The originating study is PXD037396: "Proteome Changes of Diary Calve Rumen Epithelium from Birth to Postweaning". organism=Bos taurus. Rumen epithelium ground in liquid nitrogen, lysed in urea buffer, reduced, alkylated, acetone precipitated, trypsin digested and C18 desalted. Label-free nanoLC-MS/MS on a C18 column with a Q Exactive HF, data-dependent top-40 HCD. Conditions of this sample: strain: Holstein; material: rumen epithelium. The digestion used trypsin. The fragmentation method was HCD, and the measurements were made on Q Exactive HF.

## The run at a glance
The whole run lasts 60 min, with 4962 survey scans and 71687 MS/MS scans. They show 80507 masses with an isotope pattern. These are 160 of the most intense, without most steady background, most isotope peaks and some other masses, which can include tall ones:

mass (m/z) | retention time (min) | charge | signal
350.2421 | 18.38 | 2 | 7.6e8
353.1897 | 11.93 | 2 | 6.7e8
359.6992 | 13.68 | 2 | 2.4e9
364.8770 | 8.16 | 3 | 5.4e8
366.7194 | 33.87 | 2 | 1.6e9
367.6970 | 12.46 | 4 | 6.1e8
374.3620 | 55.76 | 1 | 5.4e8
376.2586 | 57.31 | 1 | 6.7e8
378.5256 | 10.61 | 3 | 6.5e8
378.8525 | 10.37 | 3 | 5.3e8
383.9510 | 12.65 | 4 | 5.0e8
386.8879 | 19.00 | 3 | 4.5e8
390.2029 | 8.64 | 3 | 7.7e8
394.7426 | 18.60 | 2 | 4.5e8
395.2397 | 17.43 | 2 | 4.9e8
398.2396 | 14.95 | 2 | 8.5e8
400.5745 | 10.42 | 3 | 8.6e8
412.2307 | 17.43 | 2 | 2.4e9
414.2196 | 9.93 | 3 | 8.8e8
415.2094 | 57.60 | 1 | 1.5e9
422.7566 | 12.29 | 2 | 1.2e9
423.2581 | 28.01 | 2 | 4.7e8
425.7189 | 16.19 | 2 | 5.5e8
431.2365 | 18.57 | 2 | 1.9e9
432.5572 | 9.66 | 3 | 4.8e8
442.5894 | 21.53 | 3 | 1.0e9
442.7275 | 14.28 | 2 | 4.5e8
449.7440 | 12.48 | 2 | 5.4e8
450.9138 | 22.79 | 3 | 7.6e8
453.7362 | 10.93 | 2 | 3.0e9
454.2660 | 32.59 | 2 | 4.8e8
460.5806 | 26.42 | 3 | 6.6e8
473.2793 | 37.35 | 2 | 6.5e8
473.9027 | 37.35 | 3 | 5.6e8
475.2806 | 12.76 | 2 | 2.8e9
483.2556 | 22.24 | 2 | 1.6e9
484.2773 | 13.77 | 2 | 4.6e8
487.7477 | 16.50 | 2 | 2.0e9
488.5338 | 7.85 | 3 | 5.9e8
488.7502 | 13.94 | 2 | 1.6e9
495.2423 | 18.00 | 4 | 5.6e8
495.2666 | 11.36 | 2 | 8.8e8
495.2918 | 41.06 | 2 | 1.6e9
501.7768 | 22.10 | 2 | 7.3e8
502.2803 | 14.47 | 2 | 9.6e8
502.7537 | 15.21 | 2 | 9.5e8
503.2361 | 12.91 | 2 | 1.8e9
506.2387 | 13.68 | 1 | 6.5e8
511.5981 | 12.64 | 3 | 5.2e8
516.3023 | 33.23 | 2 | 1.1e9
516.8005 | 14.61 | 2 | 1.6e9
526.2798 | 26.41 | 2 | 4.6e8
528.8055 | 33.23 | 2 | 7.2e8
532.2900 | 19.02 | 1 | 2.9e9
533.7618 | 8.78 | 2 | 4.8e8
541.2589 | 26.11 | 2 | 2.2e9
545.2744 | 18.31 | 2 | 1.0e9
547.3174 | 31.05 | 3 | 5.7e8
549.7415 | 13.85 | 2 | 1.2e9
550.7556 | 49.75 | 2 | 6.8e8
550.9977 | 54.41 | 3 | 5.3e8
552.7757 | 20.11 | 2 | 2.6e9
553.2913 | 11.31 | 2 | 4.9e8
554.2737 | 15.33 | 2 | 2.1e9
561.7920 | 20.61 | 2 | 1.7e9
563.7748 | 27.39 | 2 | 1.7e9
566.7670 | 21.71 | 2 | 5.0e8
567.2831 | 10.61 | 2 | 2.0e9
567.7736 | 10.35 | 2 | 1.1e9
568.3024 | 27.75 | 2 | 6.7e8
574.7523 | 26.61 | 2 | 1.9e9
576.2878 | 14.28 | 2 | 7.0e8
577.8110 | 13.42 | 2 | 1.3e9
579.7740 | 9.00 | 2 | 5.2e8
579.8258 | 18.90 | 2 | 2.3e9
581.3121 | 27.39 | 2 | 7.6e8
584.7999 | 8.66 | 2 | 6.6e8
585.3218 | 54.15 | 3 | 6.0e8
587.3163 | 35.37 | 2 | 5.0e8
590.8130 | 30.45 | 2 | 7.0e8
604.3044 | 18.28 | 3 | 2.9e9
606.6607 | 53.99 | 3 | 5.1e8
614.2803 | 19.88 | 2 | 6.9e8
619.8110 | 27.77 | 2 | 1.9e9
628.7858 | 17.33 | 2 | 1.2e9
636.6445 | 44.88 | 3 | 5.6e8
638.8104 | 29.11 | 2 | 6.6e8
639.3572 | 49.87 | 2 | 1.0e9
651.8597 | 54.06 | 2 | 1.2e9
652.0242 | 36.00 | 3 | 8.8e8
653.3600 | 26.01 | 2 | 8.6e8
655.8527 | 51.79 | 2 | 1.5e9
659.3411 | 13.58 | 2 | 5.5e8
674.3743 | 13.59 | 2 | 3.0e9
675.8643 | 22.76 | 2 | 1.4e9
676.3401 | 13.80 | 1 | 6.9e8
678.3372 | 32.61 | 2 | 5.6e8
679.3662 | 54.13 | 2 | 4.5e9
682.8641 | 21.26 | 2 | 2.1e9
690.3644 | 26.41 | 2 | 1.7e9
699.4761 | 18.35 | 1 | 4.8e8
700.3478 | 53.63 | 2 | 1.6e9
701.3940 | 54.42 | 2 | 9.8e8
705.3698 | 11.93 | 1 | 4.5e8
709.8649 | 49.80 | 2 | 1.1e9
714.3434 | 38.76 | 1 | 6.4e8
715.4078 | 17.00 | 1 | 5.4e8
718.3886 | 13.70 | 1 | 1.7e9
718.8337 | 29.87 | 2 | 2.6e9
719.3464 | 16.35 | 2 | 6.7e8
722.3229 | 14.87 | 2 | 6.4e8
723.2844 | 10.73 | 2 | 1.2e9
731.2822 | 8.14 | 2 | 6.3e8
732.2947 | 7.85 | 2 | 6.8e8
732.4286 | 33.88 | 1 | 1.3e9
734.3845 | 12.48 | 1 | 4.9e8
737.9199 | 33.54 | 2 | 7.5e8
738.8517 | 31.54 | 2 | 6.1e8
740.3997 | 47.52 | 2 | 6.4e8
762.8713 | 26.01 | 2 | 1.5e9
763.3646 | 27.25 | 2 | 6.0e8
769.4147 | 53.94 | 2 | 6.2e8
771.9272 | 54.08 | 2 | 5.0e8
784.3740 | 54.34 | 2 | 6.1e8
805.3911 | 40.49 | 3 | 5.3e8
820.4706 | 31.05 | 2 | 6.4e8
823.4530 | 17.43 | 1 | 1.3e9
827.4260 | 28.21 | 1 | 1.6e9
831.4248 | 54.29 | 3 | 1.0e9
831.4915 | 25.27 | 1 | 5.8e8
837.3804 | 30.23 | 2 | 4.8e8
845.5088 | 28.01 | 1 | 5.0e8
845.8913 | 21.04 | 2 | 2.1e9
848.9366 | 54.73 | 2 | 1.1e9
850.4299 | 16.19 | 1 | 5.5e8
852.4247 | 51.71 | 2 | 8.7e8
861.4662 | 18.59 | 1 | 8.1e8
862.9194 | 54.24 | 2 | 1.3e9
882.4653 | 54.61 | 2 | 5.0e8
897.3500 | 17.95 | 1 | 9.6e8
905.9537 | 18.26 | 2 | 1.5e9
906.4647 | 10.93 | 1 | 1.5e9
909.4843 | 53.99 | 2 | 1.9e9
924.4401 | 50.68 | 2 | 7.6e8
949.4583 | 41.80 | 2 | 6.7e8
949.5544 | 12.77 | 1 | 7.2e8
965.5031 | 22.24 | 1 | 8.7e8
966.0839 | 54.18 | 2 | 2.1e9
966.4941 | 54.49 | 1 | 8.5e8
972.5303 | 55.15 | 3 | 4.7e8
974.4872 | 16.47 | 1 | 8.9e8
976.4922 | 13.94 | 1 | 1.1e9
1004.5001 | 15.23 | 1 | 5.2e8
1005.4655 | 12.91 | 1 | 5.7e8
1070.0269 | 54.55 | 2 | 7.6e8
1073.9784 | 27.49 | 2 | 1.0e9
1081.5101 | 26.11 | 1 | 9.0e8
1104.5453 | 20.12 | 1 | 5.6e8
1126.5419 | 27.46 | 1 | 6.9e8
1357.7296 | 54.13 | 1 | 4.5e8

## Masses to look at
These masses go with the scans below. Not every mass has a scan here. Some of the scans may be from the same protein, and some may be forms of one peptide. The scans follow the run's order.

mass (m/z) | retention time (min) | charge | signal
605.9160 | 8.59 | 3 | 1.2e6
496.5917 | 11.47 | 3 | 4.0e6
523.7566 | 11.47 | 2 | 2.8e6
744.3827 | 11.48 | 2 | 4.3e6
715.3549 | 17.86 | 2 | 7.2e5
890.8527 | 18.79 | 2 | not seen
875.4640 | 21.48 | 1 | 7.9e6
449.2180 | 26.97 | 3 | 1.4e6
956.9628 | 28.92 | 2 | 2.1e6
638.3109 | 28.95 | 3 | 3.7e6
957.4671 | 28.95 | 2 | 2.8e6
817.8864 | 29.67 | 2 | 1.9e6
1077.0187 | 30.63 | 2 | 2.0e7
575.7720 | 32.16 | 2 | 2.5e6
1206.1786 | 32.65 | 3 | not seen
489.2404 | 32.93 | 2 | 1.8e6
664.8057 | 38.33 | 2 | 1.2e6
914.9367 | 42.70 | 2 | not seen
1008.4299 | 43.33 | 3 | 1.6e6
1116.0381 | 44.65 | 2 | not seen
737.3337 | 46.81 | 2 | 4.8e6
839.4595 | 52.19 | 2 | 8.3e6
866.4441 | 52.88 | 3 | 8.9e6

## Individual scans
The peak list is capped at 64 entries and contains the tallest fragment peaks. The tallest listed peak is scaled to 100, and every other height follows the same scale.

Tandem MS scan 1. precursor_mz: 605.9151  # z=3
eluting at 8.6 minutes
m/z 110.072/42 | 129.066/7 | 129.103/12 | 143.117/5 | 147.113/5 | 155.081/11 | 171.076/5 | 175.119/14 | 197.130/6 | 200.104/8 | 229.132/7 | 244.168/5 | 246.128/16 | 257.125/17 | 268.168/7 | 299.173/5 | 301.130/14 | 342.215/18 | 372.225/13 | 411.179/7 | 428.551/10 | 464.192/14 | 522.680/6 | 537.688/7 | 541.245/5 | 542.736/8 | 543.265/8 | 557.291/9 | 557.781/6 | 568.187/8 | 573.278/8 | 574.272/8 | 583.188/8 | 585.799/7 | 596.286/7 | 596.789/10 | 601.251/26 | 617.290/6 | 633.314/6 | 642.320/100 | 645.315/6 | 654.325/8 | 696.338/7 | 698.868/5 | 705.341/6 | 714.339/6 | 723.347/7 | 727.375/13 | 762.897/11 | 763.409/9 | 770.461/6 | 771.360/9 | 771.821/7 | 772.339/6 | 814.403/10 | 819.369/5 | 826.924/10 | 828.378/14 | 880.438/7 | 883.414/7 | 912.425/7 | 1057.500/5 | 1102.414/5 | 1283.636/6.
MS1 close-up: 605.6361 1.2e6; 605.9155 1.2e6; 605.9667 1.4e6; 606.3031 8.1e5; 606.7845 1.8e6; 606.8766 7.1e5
Peptide call: C(+57.02)LHC(+57.02)SDNTGGIHC(+57.02)ER, 99%
Source protein: Laminin subunit gamma-2 (LAMC2, A0AAA9ST58)
Explained peaks:
175.119: y1
464.192: y3
601.251: y4
301.130: y4^2
714.339: y5
771.360: y6
828.378: y7
771.821: y13^2
411.179: b3
1102.414: b10
696.338: y5-H2O
246.128: a2
110.072: imm(H)

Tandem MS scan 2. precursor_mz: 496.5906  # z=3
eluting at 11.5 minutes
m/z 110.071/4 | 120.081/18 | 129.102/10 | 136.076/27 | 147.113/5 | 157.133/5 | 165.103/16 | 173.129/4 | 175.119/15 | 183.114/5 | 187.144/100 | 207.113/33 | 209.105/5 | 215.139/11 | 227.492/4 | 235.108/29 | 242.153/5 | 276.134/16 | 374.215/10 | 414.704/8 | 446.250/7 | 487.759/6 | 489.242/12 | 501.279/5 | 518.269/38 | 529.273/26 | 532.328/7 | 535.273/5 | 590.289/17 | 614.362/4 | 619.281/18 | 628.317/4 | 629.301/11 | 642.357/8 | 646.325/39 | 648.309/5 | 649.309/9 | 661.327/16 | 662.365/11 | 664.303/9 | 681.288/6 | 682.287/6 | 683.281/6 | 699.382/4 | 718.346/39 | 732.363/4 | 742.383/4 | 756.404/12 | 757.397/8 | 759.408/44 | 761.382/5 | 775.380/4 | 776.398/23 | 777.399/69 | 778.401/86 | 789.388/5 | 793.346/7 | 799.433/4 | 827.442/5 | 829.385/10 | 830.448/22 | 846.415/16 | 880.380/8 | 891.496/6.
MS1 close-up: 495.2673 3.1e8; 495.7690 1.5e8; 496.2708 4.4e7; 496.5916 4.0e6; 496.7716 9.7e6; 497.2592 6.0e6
Peptide call: RAETALGGAATDAQR, 99%
Source protein: Laminin subunit gamma-2 (LAMC2, A0AAA9ST58)
Explained peaks:
175.119: y1
374.215: y3
489.242: y4
590.289: y5
661.327: y6
732.363: y7
789.388: y8
846.415: y9
529.273: b5
642.357: b6
699.382: b7
756.404: b8
827.442: b9
829.385: y9-NH3
414.704: y9-H2O^2
501.279: a5
614.362: a6

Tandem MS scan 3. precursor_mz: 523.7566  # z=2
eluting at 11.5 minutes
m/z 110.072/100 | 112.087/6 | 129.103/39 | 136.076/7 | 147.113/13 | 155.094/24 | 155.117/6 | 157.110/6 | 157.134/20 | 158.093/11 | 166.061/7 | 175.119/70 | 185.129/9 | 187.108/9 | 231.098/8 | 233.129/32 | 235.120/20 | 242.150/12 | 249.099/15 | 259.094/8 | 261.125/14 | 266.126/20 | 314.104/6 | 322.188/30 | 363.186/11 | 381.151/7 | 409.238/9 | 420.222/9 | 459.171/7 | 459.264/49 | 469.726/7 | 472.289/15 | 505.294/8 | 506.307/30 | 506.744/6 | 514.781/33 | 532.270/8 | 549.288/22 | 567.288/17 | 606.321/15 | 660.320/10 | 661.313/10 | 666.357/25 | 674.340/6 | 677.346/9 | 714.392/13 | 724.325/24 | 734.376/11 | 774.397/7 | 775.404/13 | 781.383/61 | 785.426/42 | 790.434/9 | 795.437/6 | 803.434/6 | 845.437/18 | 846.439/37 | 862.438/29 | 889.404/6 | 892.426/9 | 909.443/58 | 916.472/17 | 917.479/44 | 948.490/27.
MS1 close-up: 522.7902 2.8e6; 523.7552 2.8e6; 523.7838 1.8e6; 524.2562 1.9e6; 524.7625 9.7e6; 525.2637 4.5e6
Peptide call: HQDVFSSAR, 99%
Source protein: Laminin subunit gamma-2 (LAMC2, A0AAA9ST58)
Explained peaks:
175.119: y1
420.222: y4
567.288: y5
666.357: y6
781.383: y7
909.443: y8
266.126: b2
381.151: b3
157.110: y1-H2O
158.093: y1-NH3
892.426: y8-NH3
249.099: b2-NH3
110.072: imm(H)
112.087: imm(R-NH3)

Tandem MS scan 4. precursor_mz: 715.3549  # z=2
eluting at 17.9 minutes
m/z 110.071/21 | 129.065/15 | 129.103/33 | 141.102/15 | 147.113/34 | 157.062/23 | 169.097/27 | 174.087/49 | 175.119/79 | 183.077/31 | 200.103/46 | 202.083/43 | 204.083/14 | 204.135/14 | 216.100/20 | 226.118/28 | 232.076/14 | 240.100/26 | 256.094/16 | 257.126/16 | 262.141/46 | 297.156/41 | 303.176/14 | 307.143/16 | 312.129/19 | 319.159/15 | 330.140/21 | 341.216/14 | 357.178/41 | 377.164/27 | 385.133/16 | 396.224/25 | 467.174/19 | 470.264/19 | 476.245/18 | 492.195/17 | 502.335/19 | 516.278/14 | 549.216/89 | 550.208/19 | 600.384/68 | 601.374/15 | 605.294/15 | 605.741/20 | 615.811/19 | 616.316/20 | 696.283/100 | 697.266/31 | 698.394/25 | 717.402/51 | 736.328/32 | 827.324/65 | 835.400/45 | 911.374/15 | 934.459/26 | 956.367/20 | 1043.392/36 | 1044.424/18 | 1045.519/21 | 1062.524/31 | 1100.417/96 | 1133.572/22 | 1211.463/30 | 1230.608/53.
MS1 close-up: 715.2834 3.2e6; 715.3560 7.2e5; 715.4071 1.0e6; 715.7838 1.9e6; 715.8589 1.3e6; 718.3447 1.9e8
Peptide call: AQPAGAVVMEGSNAK, 99%
Source protein: Pleiotropic regulator 1 (PLRG1, Q2KID6)
Explained peaks:
147.113: y1
476.245: y5
605.294: y6
736.328: y7
835.400: y8
934.459: y9
1062.524: y11
1133.572: y12
1230.608: y13
615.811: y13^2
200.103: b2
297.156: b3
129.103: y1-H2O
183.077: b2-NH3
226.118: PAG internal
396.224: PAGAV internal
616.316: y13^2 iso1
Probable co-eluting peptide: NSQGSEMFGDDDK, charge 2, m/z 715.28; its peaks: b2 202.083, y2 262.141, b3 330.140, y3 377.164, y4 492.195, y5 549.216, y6 696.283, y7 827.324, y8 956.367, y10 1100.417

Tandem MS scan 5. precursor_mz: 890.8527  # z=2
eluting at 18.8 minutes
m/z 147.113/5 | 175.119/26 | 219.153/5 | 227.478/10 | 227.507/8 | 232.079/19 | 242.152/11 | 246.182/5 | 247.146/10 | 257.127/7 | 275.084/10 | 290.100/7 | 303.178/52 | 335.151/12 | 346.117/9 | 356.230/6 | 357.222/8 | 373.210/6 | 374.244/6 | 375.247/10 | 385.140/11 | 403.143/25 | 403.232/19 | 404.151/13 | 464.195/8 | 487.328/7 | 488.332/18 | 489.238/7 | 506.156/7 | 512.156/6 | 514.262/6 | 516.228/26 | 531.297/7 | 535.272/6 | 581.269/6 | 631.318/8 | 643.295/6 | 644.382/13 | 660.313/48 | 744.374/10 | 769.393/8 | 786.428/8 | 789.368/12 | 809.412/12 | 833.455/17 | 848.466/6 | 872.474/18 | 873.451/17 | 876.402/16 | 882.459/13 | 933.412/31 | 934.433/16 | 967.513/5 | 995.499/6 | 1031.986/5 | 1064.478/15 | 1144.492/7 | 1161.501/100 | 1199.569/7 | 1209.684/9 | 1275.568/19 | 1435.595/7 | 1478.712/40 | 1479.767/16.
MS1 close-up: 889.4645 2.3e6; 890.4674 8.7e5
Peptide call: AC(+57.02)NC(+57.02)NPMGSEPVEC(+57.02)R, 99%
Source protein: Laminin subunit gamma-2 (LAMC2, A0AAA9ST58)
Explained peaks:
175.119: y1
335.151: y2
464.195: y3
660.313: y5
789.368: y6
876.402: y7
933.412: y8
1064.478: y9
1161.501: y10
581.269: y10^2
1275.568: y11
1435.595: y12
232.079: b2
346.117: b3
506.156: b4
643.295: y5-NH3
1144.492: y10-NH3

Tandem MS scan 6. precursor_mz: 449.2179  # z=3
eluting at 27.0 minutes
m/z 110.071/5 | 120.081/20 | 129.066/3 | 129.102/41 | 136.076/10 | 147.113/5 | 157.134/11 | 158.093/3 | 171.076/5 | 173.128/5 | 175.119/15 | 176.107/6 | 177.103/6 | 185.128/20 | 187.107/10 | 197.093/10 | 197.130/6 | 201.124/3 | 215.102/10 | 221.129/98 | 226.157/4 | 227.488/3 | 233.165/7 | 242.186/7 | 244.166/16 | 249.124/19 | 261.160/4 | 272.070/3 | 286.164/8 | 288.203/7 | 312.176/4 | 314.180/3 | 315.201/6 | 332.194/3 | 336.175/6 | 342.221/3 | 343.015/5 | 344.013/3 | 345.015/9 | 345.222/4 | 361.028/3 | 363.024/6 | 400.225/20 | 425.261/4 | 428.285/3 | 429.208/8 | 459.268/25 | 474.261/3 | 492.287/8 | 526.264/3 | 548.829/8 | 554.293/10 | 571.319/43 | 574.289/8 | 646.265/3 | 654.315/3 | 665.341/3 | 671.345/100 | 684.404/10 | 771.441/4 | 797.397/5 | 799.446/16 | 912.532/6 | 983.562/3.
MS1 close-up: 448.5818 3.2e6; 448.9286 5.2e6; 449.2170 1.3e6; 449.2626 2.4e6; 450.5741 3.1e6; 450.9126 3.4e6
Peptide call: QC(+57.02)IFDQELHR, 90%
Source protein: Laminin subunit gamma-2 (LAMC2, A0AAA9ST58)
Explained peaks:
175.119: y1
312.176: y2
425.261: y3
797.397: y6
158.093: y1-NH3
665.341: y5-NH3
272.070: b2-NH3
646.265: b5-H2O
110.071: imm(H)
120.081: imm(F)

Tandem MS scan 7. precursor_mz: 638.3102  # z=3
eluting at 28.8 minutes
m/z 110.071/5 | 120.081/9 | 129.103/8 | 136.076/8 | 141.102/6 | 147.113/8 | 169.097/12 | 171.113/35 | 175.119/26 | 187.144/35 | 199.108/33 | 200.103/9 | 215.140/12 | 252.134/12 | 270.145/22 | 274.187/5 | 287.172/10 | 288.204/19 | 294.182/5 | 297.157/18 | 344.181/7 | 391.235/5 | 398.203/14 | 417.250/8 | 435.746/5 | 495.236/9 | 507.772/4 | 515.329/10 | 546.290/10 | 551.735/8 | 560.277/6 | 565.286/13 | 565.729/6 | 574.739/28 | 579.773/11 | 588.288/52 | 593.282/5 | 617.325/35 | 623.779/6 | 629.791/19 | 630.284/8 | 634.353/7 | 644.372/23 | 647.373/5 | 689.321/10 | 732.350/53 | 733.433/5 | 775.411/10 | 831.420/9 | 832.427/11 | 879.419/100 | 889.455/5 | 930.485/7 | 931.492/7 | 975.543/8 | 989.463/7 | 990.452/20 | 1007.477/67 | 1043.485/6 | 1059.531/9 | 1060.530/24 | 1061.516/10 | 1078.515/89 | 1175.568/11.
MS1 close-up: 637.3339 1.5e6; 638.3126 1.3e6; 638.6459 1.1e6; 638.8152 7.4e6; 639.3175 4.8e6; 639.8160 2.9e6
Peptide call: LADSHVESANNMEQLVR, 90%
Source protein: Laminin subunit gamma-2 (LAMC2, A0AAA9ST58)
Explained peaks:
175.119: y1
274.187: y2
515.329: y4
644.372: y5
775.411: y6
889.455: y7
110.071: imm(H)
Probable co-eluting peptide: TPAQFDAEELR, charge 2, m/z 638.81; its peaks: b2 199.108, b3 270.145, y2 288.204, b4 398.203, y4 546.290, y5 617.325, y6 732.350, y7 879.419, y8 1007.477, y9 1078.515, y10 1175.568

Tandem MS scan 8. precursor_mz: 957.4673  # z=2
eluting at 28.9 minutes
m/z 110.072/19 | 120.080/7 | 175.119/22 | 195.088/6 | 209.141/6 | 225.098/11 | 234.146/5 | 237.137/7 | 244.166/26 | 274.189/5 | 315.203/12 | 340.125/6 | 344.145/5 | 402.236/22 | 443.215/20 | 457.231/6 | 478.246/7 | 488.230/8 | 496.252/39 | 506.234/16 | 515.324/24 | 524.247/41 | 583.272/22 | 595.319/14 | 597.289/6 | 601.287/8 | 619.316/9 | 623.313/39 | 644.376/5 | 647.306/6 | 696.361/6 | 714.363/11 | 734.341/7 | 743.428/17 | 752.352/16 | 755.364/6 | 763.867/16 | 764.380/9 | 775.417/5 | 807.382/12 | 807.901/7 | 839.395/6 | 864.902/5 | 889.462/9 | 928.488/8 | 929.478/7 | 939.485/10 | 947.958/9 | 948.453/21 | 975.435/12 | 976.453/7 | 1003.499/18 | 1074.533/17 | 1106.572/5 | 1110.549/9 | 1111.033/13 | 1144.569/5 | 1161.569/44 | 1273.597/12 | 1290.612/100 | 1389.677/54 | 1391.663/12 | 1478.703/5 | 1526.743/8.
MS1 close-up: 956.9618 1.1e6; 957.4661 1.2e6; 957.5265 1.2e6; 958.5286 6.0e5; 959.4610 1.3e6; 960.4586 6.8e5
Peptide call: LADSHVESANNMEQLVR at M+1, 99%
Source protein: Laminin subunit gamma-2 (LAMC2, A0AAA9ST58)
Explained peaks:
175.119: y1
274.189: y2
515.324: y4
644.376: y5
775.417: y6
889.462: y7
1003.499: y8
1074.533: y9
1161.569: y10
1290.612: y11
1389.677: y12
1526.743: y13
763.867: y13^2
807.382: y14^2
864.902: y15^2
524.247: b5
623.313: b6
752.352: b7
839.395: b8
1273.597: y11-NH3
755.364: y13-NH3^2
506.234: b5-H2O
734.341: b7-H2O
496.252: a5
595.319: a6
947.958: precursor-H2O^2
948.453: precursor-NH3^2
209.141: HV-CO internal
225.098: SH internal
237.137: HV internal
340.125: DSH internal
110.072: imm(H)

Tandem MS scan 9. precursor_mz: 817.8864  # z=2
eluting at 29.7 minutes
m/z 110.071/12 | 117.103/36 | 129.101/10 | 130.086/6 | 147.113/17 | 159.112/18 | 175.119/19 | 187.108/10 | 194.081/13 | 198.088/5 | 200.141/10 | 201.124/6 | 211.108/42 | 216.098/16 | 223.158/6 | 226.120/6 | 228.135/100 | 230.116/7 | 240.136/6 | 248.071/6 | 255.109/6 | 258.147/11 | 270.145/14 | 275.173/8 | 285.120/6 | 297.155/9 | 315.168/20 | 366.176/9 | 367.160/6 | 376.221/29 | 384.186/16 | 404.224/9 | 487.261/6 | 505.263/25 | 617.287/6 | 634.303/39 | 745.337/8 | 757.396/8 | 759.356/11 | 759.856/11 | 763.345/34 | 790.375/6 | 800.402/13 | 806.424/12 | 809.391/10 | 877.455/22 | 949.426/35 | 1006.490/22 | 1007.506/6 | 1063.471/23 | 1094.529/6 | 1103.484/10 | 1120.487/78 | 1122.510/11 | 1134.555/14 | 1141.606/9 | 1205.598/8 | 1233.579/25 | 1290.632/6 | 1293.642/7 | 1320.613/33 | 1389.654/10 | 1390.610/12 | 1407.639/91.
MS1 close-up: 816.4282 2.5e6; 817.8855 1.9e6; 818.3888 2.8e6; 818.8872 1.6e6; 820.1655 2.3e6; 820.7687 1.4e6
Peptide call: VQSSLGNWEEETQK, 99%
Source protein: Laminin subunit gamma-2 (LAMC2, A0AAA9ST58)
Explained peaks:
147.113: y1
275.173: y2
376.221: y3
505.263: y4
634.303: y5
763.345: y6
949.426: y7
1063.471: y8
1120.487: y9
1233.579: y10
617.287: y10^2
1320.613: y11
1407.639: y12
228.135: b2
315.168: b3
129.101: y1-H2O
130.086: y1-NH3
258.147: y2-NH3
745.337: y6-H2O
1103.484: y9-NH3
1389.654: y12-H2O
1390.610: y12-NH3
759.356: y13-H2O^2
211.108: b2-NH3
297.155: b3-H2O
384.186: b4-H2O
200.141: a2
198.088: QS-H2O internal
201.124: SL internal
216.098: QS internal
230.116: TQ internal
759.856: y13-H2O^2 iso1

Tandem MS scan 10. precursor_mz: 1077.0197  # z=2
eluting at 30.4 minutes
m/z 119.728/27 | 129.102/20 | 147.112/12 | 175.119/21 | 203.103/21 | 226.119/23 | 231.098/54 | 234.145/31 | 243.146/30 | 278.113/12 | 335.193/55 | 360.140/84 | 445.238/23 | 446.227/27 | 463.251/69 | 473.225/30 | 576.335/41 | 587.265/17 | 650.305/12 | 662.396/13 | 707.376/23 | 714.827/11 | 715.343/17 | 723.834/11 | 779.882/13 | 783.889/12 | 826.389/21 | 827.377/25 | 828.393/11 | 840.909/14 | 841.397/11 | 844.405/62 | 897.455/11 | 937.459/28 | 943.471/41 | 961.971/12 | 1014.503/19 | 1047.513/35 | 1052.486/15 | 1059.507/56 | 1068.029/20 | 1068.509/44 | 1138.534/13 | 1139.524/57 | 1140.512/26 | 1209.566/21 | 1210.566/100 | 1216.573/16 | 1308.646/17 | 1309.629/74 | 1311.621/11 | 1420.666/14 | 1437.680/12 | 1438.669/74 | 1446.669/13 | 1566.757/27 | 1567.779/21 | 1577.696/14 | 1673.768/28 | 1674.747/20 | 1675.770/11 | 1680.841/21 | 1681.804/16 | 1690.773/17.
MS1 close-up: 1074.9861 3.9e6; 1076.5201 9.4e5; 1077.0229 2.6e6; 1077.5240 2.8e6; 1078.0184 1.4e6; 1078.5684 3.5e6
Peptide call: no reliable match
Several fragments fit a peptide of similar m/z: TEELNKEVASNTEMIQTSK, charge 2, m/z 1076.52; its peaks: y1 147.112, b2 231.098, y2 234.145, y3 335.193, b3 360.140, y4 463.251, b4 473.225, y5 576.335, b5 587.265, y6 707.376, b7 844.405, b8 943.471, b9 1014.503, y10 1138.534, y12 1308.646, y13 1437.680

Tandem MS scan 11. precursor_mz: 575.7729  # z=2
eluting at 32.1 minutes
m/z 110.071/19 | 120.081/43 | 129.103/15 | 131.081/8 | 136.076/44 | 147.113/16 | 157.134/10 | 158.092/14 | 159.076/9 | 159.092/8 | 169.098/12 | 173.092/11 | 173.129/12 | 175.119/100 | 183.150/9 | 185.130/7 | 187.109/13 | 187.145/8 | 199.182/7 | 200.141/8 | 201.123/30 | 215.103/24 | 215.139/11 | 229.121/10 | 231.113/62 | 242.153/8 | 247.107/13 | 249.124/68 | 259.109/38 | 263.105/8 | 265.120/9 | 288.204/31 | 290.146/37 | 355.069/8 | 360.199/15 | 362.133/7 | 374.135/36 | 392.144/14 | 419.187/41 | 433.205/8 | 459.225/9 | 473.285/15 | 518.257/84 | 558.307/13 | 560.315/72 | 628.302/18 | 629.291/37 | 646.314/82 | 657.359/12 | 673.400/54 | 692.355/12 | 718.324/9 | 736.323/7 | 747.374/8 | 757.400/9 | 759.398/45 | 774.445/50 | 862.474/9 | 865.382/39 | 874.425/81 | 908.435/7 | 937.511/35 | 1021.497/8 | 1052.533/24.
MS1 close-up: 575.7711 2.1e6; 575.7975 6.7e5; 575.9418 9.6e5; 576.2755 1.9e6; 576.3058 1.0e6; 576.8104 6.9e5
Peptide call: EFDLQVEDR, 99%
Source protein: Laminin subunit gamma-2 (LAMC2, A0AAA9ST58)
Explained peaks:
175.119: y1
290.146: y2
419.187: y3
518.257: y4
646.314: y5
759.398: y6
874.425: y7
1021.497: y8
392.144: b3
158.092: y1-NH3
628.302: y5-H2O
629.291: y5-NH3
259.109: b2-H2O
374.135: b3-H2O
249.124: a2
263.105: FD internal
120.081: imm(F)
Probable co-eluting peptide: VDYTLSIANR, charge 2, m/z 576.30; its peaks: b2 215.103, y3 360.199, y4 473.285, y5 560.315, y6 673.400, y7 774.445, y8 937.511, y9 1052.533

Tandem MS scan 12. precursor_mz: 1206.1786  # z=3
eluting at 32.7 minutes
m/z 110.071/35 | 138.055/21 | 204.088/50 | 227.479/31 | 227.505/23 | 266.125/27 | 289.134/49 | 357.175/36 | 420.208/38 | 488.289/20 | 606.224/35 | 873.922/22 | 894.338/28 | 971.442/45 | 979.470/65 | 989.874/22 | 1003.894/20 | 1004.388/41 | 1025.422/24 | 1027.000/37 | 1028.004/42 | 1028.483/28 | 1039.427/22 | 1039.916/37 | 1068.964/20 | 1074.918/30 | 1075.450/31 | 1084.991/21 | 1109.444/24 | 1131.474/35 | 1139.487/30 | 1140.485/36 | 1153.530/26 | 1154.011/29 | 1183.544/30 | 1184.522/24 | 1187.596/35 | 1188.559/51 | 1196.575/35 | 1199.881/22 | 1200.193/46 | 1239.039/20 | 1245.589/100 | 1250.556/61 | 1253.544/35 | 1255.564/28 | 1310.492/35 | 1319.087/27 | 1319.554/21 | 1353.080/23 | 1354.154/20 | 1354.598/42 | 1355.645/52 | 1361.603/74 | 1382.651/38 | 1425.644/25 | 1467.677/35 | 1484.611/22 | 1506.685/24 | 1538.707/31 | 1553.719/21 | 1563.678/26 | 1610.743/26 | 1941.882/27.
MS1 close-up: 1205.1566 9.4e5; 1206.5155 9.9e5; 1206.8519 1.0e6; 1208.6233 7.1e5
Peptide call: SDGSC(+57.02)VC(+57.02)KPGFDGLNC(+57.02)DHAALTNC(+57.02)PAC(+57.02)YNQVK at M+1, 90%
Source protein: Laminin subunit gamma-2 (LAMC2, A0AAA9ST58)
Explained peaks:
488.289: y4
979.470: y8
1139.487: y9
1253.544: y10
1354.598: y11
1467.677: y12
1538.707: y13
873.922: y15^2
1153.530: y20^2
1361.603: y24^2
1425.644: y25^2
606.224: b6
894.338: b8
1310.492: b12
1003.894: b18^2
1039.427: b19^2
1074.918: b20^2
1131.474: b21^2
1239.039: b23^2
1353.080: y24-NH3^2
110.071: imm(H)
1004.388: b18^2 iso1
1140.485: y9 iso1

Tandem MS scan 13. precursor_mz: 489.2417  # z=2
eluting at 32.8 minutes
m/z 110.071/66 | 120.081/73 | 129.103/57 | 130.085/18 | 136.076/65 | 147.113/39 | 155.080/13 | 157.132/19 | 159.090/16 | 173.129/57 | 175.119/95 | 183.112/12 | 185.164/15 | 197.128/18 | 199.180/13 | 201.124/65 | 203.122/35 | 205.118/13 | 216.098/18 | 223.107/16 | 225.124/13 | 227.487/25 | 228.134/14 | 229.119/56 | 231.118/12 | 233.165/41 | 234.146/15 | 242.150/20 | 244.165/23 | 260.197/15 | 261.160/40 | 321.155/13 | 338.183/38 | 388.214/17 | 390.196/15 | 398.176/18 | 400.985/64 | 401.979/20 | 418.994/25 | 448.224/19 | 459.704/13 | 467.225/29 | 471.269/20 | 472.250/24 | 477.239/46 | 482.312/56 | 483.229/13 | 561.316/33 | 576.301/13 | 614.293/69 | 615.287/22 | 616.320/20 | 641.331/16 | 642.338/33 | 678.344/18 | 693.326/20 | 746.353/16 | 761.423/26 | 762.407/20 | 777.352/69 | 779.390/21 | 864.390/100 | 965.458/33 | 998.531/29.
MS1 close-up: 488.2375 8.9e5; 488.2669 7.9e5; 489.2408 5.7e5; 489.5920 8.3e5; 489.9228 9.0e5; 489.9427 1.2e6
Peptide call: LSYFEYR, 99%
Source protein: Laminin subunit gamma-2 (LAMC2, A0AAA9ST58)
Explained peaks:
175.119: y1
338.183: y2
467.225: y3
614.293: y4
777.352: y5
864.390: y6
201.124: b2
321.155: y2-NH3
183.112: b2-H2O
173.129: a2
120.081: imm(F)
136.076: imm(Y)

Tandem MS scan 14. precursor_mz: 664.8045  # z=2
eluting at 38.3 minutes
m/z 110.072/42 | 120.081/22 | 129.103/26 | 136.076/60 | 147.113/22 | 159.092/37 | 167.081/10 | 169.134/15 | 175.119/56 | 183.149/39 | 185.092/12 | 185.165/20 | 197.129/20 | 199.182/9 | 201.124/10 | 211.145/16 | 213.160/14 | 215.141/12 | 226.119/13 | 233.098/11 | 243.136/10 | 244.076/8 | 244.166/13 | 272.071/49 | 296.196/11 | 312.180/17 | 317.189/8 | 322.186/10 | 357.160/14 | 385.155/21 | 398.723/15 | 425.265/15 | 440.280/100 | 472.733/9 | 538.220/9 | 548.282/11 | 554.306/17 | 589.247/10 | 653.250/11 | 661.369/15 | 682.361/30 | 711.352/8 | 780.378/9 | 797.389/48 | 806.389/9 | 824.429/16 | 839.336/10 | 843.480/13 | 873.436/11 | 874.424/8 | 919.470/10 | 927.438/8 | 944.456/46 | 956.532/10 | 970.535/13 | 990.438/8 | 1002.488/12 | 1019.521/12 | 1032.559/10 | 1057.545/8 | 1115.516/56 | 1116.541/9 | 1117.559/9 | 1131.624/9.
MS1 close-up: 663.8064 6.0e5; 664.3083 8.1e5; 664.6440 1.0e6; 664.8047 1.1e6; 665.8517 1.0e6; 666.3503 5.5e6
Compared with scan 6, the neutral mass is about 17.04 Da lighter. Recurring here: scan 6's y1, y2, y3 and y6.
Peptide call: (-17.03)-QC(+57.02)IFDQELHR, 99%
Source protein: Laminin subunit gamma-2 (LAMC2, A0AAA9ST58)
Explained peaks:
175.119: y1
312.180: y2
425.265: y3
554.306: y4
682.361: y5
797.389: y6
944.456: y7
472.733: y7^2
1057.545: y8
272.071: b2
385.155: b3
927.438: y7-NH3
244.076: a2
357.160: a3
110.072: imm(H)
120.081: imm(F)

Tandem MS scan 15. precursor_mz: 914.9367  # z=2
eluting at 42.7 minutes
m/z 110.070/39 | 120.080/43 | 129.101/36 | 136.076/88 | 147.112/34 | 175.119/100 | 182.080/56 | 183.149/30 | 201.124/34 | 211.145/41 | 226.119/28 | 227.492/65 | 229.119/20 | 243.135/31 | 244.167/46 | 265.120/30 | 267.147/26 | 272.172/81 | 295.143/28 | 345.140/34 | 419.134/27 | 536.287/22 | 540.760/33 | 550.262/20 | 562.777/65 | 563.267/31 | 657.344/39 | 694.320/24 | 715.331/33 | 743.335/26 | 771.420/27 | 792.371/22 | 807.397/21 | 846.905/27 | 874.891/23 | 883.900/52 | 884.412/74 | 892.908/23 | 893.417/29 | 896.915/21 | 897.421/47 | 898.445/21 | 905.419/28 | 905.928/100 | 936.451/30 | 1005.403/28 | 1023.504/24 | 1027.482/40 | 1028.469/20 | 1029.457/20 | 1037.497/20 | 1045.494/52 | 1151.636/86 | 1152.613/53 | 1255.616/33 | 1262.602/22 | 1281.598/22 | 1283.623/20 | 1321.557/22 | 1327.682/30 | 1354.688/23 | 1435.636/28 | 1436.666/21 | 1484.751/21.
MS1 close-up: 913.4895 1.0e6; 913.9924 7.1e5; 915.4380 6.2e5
Peptide call: FFVGPEDTEINAGNYR, 90%
Source protein: Inositol hexakisphosphate and diphosphoinositol-pentakisphosphate kinase (PPIP5K2, A0A3Q1M2A3)
Explained peaks:
175.119: y1
694.320: y6
807.397: y7
936.451: y8
1037.497: y9
1435.636: y13
295.143: b2
792.371: b7
893.417: b8
563.267: y5-NH3
267.147: a2
905.928: precursor-H2O^2
120.080: imm(F)
136.076: imm(Y)

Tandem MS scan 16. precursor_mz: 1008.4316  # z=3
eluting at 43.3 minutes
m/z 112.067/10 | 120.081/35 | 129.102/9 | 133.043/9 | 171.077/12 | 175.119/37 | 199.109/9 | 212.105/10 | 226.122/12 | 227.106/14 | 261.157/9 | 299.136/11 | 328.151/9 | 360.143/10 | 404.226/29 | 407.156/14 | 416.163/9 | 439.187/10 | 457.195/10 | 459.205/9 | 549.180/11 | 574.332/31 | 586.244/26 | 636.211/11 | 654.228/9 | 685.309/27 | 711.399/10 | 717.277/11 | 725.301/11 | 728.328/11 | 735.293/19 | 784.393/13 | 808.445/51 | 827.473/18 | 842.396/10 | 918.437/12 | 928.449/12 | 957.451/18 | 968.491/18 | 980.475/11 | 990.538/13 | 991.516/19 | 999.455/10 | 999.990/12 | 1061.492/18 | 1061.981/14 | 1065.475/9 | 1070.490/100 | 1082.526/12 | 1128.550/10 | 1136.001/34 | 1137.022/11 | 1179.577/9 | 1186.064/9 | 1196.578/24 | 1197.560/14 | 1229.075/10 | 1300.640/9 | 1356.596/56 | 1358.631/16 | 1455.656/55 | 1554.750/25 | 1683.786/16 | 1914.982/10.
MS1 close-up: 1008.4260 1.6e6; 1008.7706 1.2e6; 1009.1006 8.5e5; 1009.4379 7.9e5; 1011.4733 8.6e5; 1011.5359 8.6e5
Peptide call: N(+0.98)GFSC(+57.02)SVMPETEEVVC(+57.02)NNC(+57.02)PHGITGAR, 95%
Source protein: Laminin subunit gamma-2 (LAMC2, A0AAA9ST58)
Explained peaks:
175.119: y1
404.226: y4
574.332: y6
711.399: y7
808.445: y8
968.491: y9
1082.526: y10
1196.578: y11
1356.596: y12
1455.656: y13
728.328: y13^2
1554.750: y14
1683.786: y15
842.396: y15^2
957.451: y17^2
1070.490: y19^2
1136.001: y20^2
1229.075: y22^2
407.156: b4
654.228: b6
1065.475: y10-NH3
1061.492: y19-H2O^2
1061.981: y19-NH3^2
549.180: b5-H2O
636.211: b6-H2O
735.293: b7-H2O
199.109: PE-CO internal
227.106: PE internal
328.151: PET internal
360.143: ETE internal
457.195: PETE internal
586.244: PETEE internal
685.309: PETEEV internal
120.081: imm(F)
133.043: imm(C(cam))

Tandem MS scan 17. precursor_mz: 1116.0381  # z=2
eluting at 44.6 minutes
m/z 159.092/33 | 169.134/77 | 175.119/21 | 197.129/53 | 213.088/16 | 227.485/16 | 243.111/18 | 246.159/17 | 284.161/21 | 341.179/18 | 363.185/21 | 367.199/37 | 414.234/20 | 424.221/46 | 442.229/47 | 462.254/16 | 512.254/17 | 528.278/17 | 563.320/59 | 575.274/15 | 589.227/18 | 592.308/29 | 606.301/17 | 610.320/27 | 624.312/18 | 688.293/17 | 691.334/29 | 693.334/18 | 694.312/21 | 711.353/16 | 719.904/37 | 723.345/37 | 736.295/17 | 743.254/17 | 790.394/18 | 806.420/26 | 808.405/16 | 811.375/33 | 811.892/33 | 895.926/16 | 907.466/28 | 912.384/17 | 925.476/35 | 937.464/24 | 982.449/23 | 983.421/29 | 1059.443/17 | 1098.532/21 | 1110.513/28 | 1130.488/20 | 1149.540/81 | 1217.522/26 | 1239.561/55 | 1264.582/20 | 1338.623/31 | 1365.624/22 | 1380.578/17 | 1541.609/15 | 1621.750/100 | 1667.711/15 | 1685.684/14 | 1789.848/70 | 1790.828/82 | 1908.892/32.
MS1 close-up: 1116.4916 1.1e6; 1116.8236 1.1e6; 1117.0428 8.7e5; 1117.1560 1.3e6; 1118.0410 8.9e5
Peptide call: PVSGTPAPWVEQC(+57.02)VC(+57.02)PVGYK, 99%
Source protein: Laminin subunit gamma-2 (LAMC2, A0AAA9ST58)
Explained peaks:
367.199: y3
563.320: y5
723.345: y6
982.449: y8
1110.513: y9
1239.561: y10
1338.623: y11
1621.750: y13
811.375: y13^2
1789.848: y15
197.129: b2
284.161: b3
341.179: b4
442.229: b5
610.320: b7
424.221: b5-H2O
592.308: b7-H2O
169.134: a2
414.234: a5
512.254: PWVE internal
159.092: imm(W)

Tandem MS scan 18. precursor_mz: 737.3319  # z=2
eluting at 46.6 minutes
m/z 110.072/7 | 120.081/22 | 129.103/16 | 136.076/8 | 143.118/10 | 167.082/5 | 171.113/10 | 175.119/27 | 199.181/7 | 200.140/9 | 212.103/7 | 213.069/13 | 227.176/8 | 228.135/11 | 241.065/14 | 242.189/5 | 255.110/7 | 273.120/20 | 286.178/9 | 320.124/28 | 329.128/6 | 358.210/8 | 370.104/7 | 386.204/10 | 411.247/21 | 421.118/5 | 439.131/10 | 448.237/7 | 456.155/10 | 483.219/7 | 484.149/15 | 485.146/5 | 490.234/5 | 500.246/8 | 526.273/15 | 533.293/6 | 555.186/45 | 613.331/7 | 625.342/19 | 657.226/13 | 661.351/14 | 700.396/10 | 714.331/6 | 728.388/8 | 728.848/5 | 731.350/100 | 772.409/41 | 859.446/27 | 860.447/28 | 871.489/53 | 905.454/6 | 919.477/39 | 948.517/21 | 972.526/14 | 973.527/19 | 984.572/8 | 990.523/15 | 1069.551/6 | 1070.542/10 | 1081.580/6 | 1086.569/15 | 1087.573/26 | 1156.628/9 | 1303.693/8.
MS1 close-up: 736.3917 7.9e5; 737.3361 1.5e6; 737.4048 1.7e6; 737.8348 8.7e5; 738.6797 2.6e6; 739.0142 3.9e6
Peptide call: C(+39.99)PENAFFVDHVR, 75%
Source protein: Unconventional myosin-Ic (MYO1C, Q27966), if the peptide is right
Explained peaks:
175.119: y1
411.247: y3
526.273: y4
625.342: y5
772.409: y6
919.477: y7
990.523: y8
241.065: b2
370.104: b3
484.149: b4
555.186: b5
213.069: a2
456.155: a4
110.072: imm(H)
120.081: imm(F)

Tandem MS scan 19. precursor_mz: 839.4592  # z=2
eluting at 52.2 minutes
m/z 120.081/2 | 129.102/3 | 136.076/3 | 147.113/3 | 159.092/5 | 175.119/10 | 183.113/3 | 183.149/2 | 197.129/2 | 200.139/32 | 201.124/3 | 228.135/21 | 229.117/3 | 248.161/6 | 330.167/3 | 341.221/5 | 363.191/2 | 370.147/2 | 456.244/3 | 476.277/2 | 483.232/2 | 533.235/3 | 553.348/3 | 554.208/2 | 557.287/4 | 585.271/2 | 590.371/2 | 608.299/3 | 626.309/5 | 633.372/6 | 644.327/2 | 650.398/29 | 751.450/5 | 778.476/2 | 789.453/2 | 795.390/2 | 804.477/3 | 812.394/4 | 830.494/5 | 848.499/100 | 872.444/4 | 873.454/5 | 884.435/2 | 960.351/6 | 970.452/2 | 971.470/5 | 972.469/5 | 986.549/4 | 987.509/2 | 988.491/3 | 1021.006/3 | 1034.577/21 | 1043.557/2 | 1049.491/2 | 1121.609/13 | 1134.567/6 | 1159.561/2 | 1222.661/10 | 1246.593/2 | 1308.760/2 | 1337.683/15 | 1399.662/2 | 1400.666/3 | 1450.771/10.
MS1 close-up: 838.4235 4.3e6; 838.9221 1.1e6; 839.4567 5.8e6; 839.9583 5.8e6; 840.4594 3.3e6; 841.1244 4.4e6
Peptide call: NILDTSWPTPPPALR, 90%
Source protein: Unconventional myosin-Ic (MYO1C, Q27966)
Explained peaks:
175.119: y1
553.348: y5
650.398: y6
751.450: y7
848.499: y8
1034.577: y9
1121.609: y10
1222.661: y11
1337.683: y12
1450.771: y13
228.135: b2
341.221: b3
456.244: b4
557.287: b5
644.327: b6
633.372: y6-NH3
830.494: y8-H2O
626.309: b6-H2O
812.394: b7-H2O
200.139: a2
201.124: LD-CO internal
229.117: LD internal
330.167: LDT internal
159.092: imm(W)

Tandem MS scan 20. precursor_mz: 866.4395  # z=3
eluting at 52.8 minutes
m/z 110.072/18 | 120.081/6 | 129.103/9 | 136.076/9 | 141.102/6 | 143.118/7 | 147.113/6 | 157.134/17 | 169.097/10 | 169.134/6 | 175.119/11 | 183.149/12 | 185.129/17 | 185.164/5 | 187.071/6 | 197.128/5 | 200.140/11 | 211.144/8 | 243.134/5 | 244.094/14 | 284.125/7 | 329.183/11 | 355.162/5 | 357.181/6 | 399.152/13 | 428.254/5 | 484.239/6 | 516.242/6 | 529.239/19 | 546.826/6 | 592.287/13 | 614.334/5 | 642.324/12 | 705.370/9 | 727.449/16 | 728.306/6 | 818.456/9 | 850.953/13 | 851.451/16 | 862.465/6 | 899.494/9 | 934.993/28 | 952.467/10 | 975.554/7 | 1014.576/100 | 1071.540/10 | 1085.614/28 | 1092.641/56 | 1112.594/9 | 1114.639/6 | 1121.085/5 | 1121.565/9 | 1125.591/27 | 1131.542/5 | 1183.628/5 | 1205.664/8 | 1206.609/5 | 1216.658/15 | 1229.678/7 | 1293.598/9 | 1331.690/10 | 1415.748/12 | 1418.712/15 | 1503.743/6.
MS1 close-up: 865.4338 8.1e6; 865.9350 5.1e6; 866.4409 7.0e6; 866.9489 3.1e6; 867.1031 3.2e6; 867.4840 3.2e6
Peptide call: GEGIVN(+0.98)GTPEQVWDC(+57.02)VKPLAGTLR, 85%
Source protein: StAR-related lipid transfer protein 5 (STARD5, A1A4M6)
Explained peaks:
175.119: y1
727.449: y7
1114.639: y10
1229.678: y11
1415.748: y12
934.993: y16^2
1071.540: y19^2
1121.085: y20^2
187.071: b2
244.094: b3
357.181: b4
329.183: a4

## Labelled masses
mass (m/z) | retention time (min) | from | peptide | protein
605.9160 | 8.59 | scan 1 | C(+57.02)LHC(+57.02)SDNTGGIHC(+57.02)ER | LAMC2
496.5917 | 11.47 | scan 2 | RAETALGGAATDAQR | LAMC2
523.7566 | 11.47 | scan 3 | HQDVFSSAR | LAMC2
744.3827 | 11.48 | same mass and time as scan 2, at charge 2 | RAETALGGAATDAQR | LAMC2
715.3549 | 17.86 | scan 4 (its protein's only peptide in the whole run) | AQPAGAVVMEGSNAK | PLRG1 (rests on one peptide)
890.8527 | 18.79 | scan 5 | AC(+57.02)NC(+57.02)NPMGSEPVEC(+57.02)R | LAMC2
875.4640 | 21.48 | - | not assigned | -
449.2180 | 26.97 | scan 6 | QC(+57.02)IFDQELHR | LAMC2
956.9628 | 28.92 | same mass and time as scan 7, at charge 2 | LADSHVESANNMEQLVR | LAMC2
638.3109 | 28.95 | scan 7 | LADSHVESANNMEQLVR | LAMC2
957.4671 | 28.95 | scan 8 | LADSHVESANNMEQLVR at M+1 | LAMC2
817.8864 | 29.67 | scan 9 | VQSSLGNWEEETQK | LAMC2
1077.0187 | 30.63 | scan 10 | not assigned | -
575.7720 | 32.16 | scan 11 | EFDLQVEDR | LAMC2
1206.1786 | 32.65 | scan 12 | SDGSC(+57.02)VC(+57.02)KPGFDGLNC(+57.02)DHAALTNC(+57.02)PAC(+57.02)YNQVK at M+1 | LAMC2
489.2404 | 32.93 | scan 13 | LSYFEYR | LAMC2
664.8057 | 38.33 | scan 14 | (-17.03)-QC(+57.02)IFDQELHR | LAMC2
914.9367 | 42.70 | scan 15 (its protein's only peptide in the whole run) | FFVGPEDTEINAGNYR | PPIP5K2 (rests on one peptide)
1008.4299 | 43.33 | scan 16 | N(+0.98)GFSC(+57.02)SVMPETEEVVC(+57.02)NNC(+57.02)PHGITGAR | LAMC2
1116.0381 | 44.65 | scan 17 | PVSGTPAPWVEQC(+57.02)VC(+57.02)PVGYK | LAMC2
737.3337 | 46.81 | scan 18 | C(+39.99)PENAFFVDHVR (uncertain) | MYO1C, if the peptide is right
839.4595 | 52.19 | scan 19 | NILDTSWPTPPPALR | MYO1C
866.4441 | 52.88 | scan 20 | GEGIVN(+0.98)GTPEQVWDC(+57.02)VKPLAGTLR | STARD5

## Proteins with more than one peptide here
- Scans 1, 2, 3, 5, 6, 7, 8, 9, 11, 12, 13, 14, 16 and 17: 12 peptides of Laminin subunit gamma-2 (LAMC2, A0AAA9ST58). These scans cover residues 36-45, 53-67, 236-244, 331-337, 370-389, 466-492, 572-618, 765-781, 893-906, 955-963 and 990-1004 of its 1191 residues.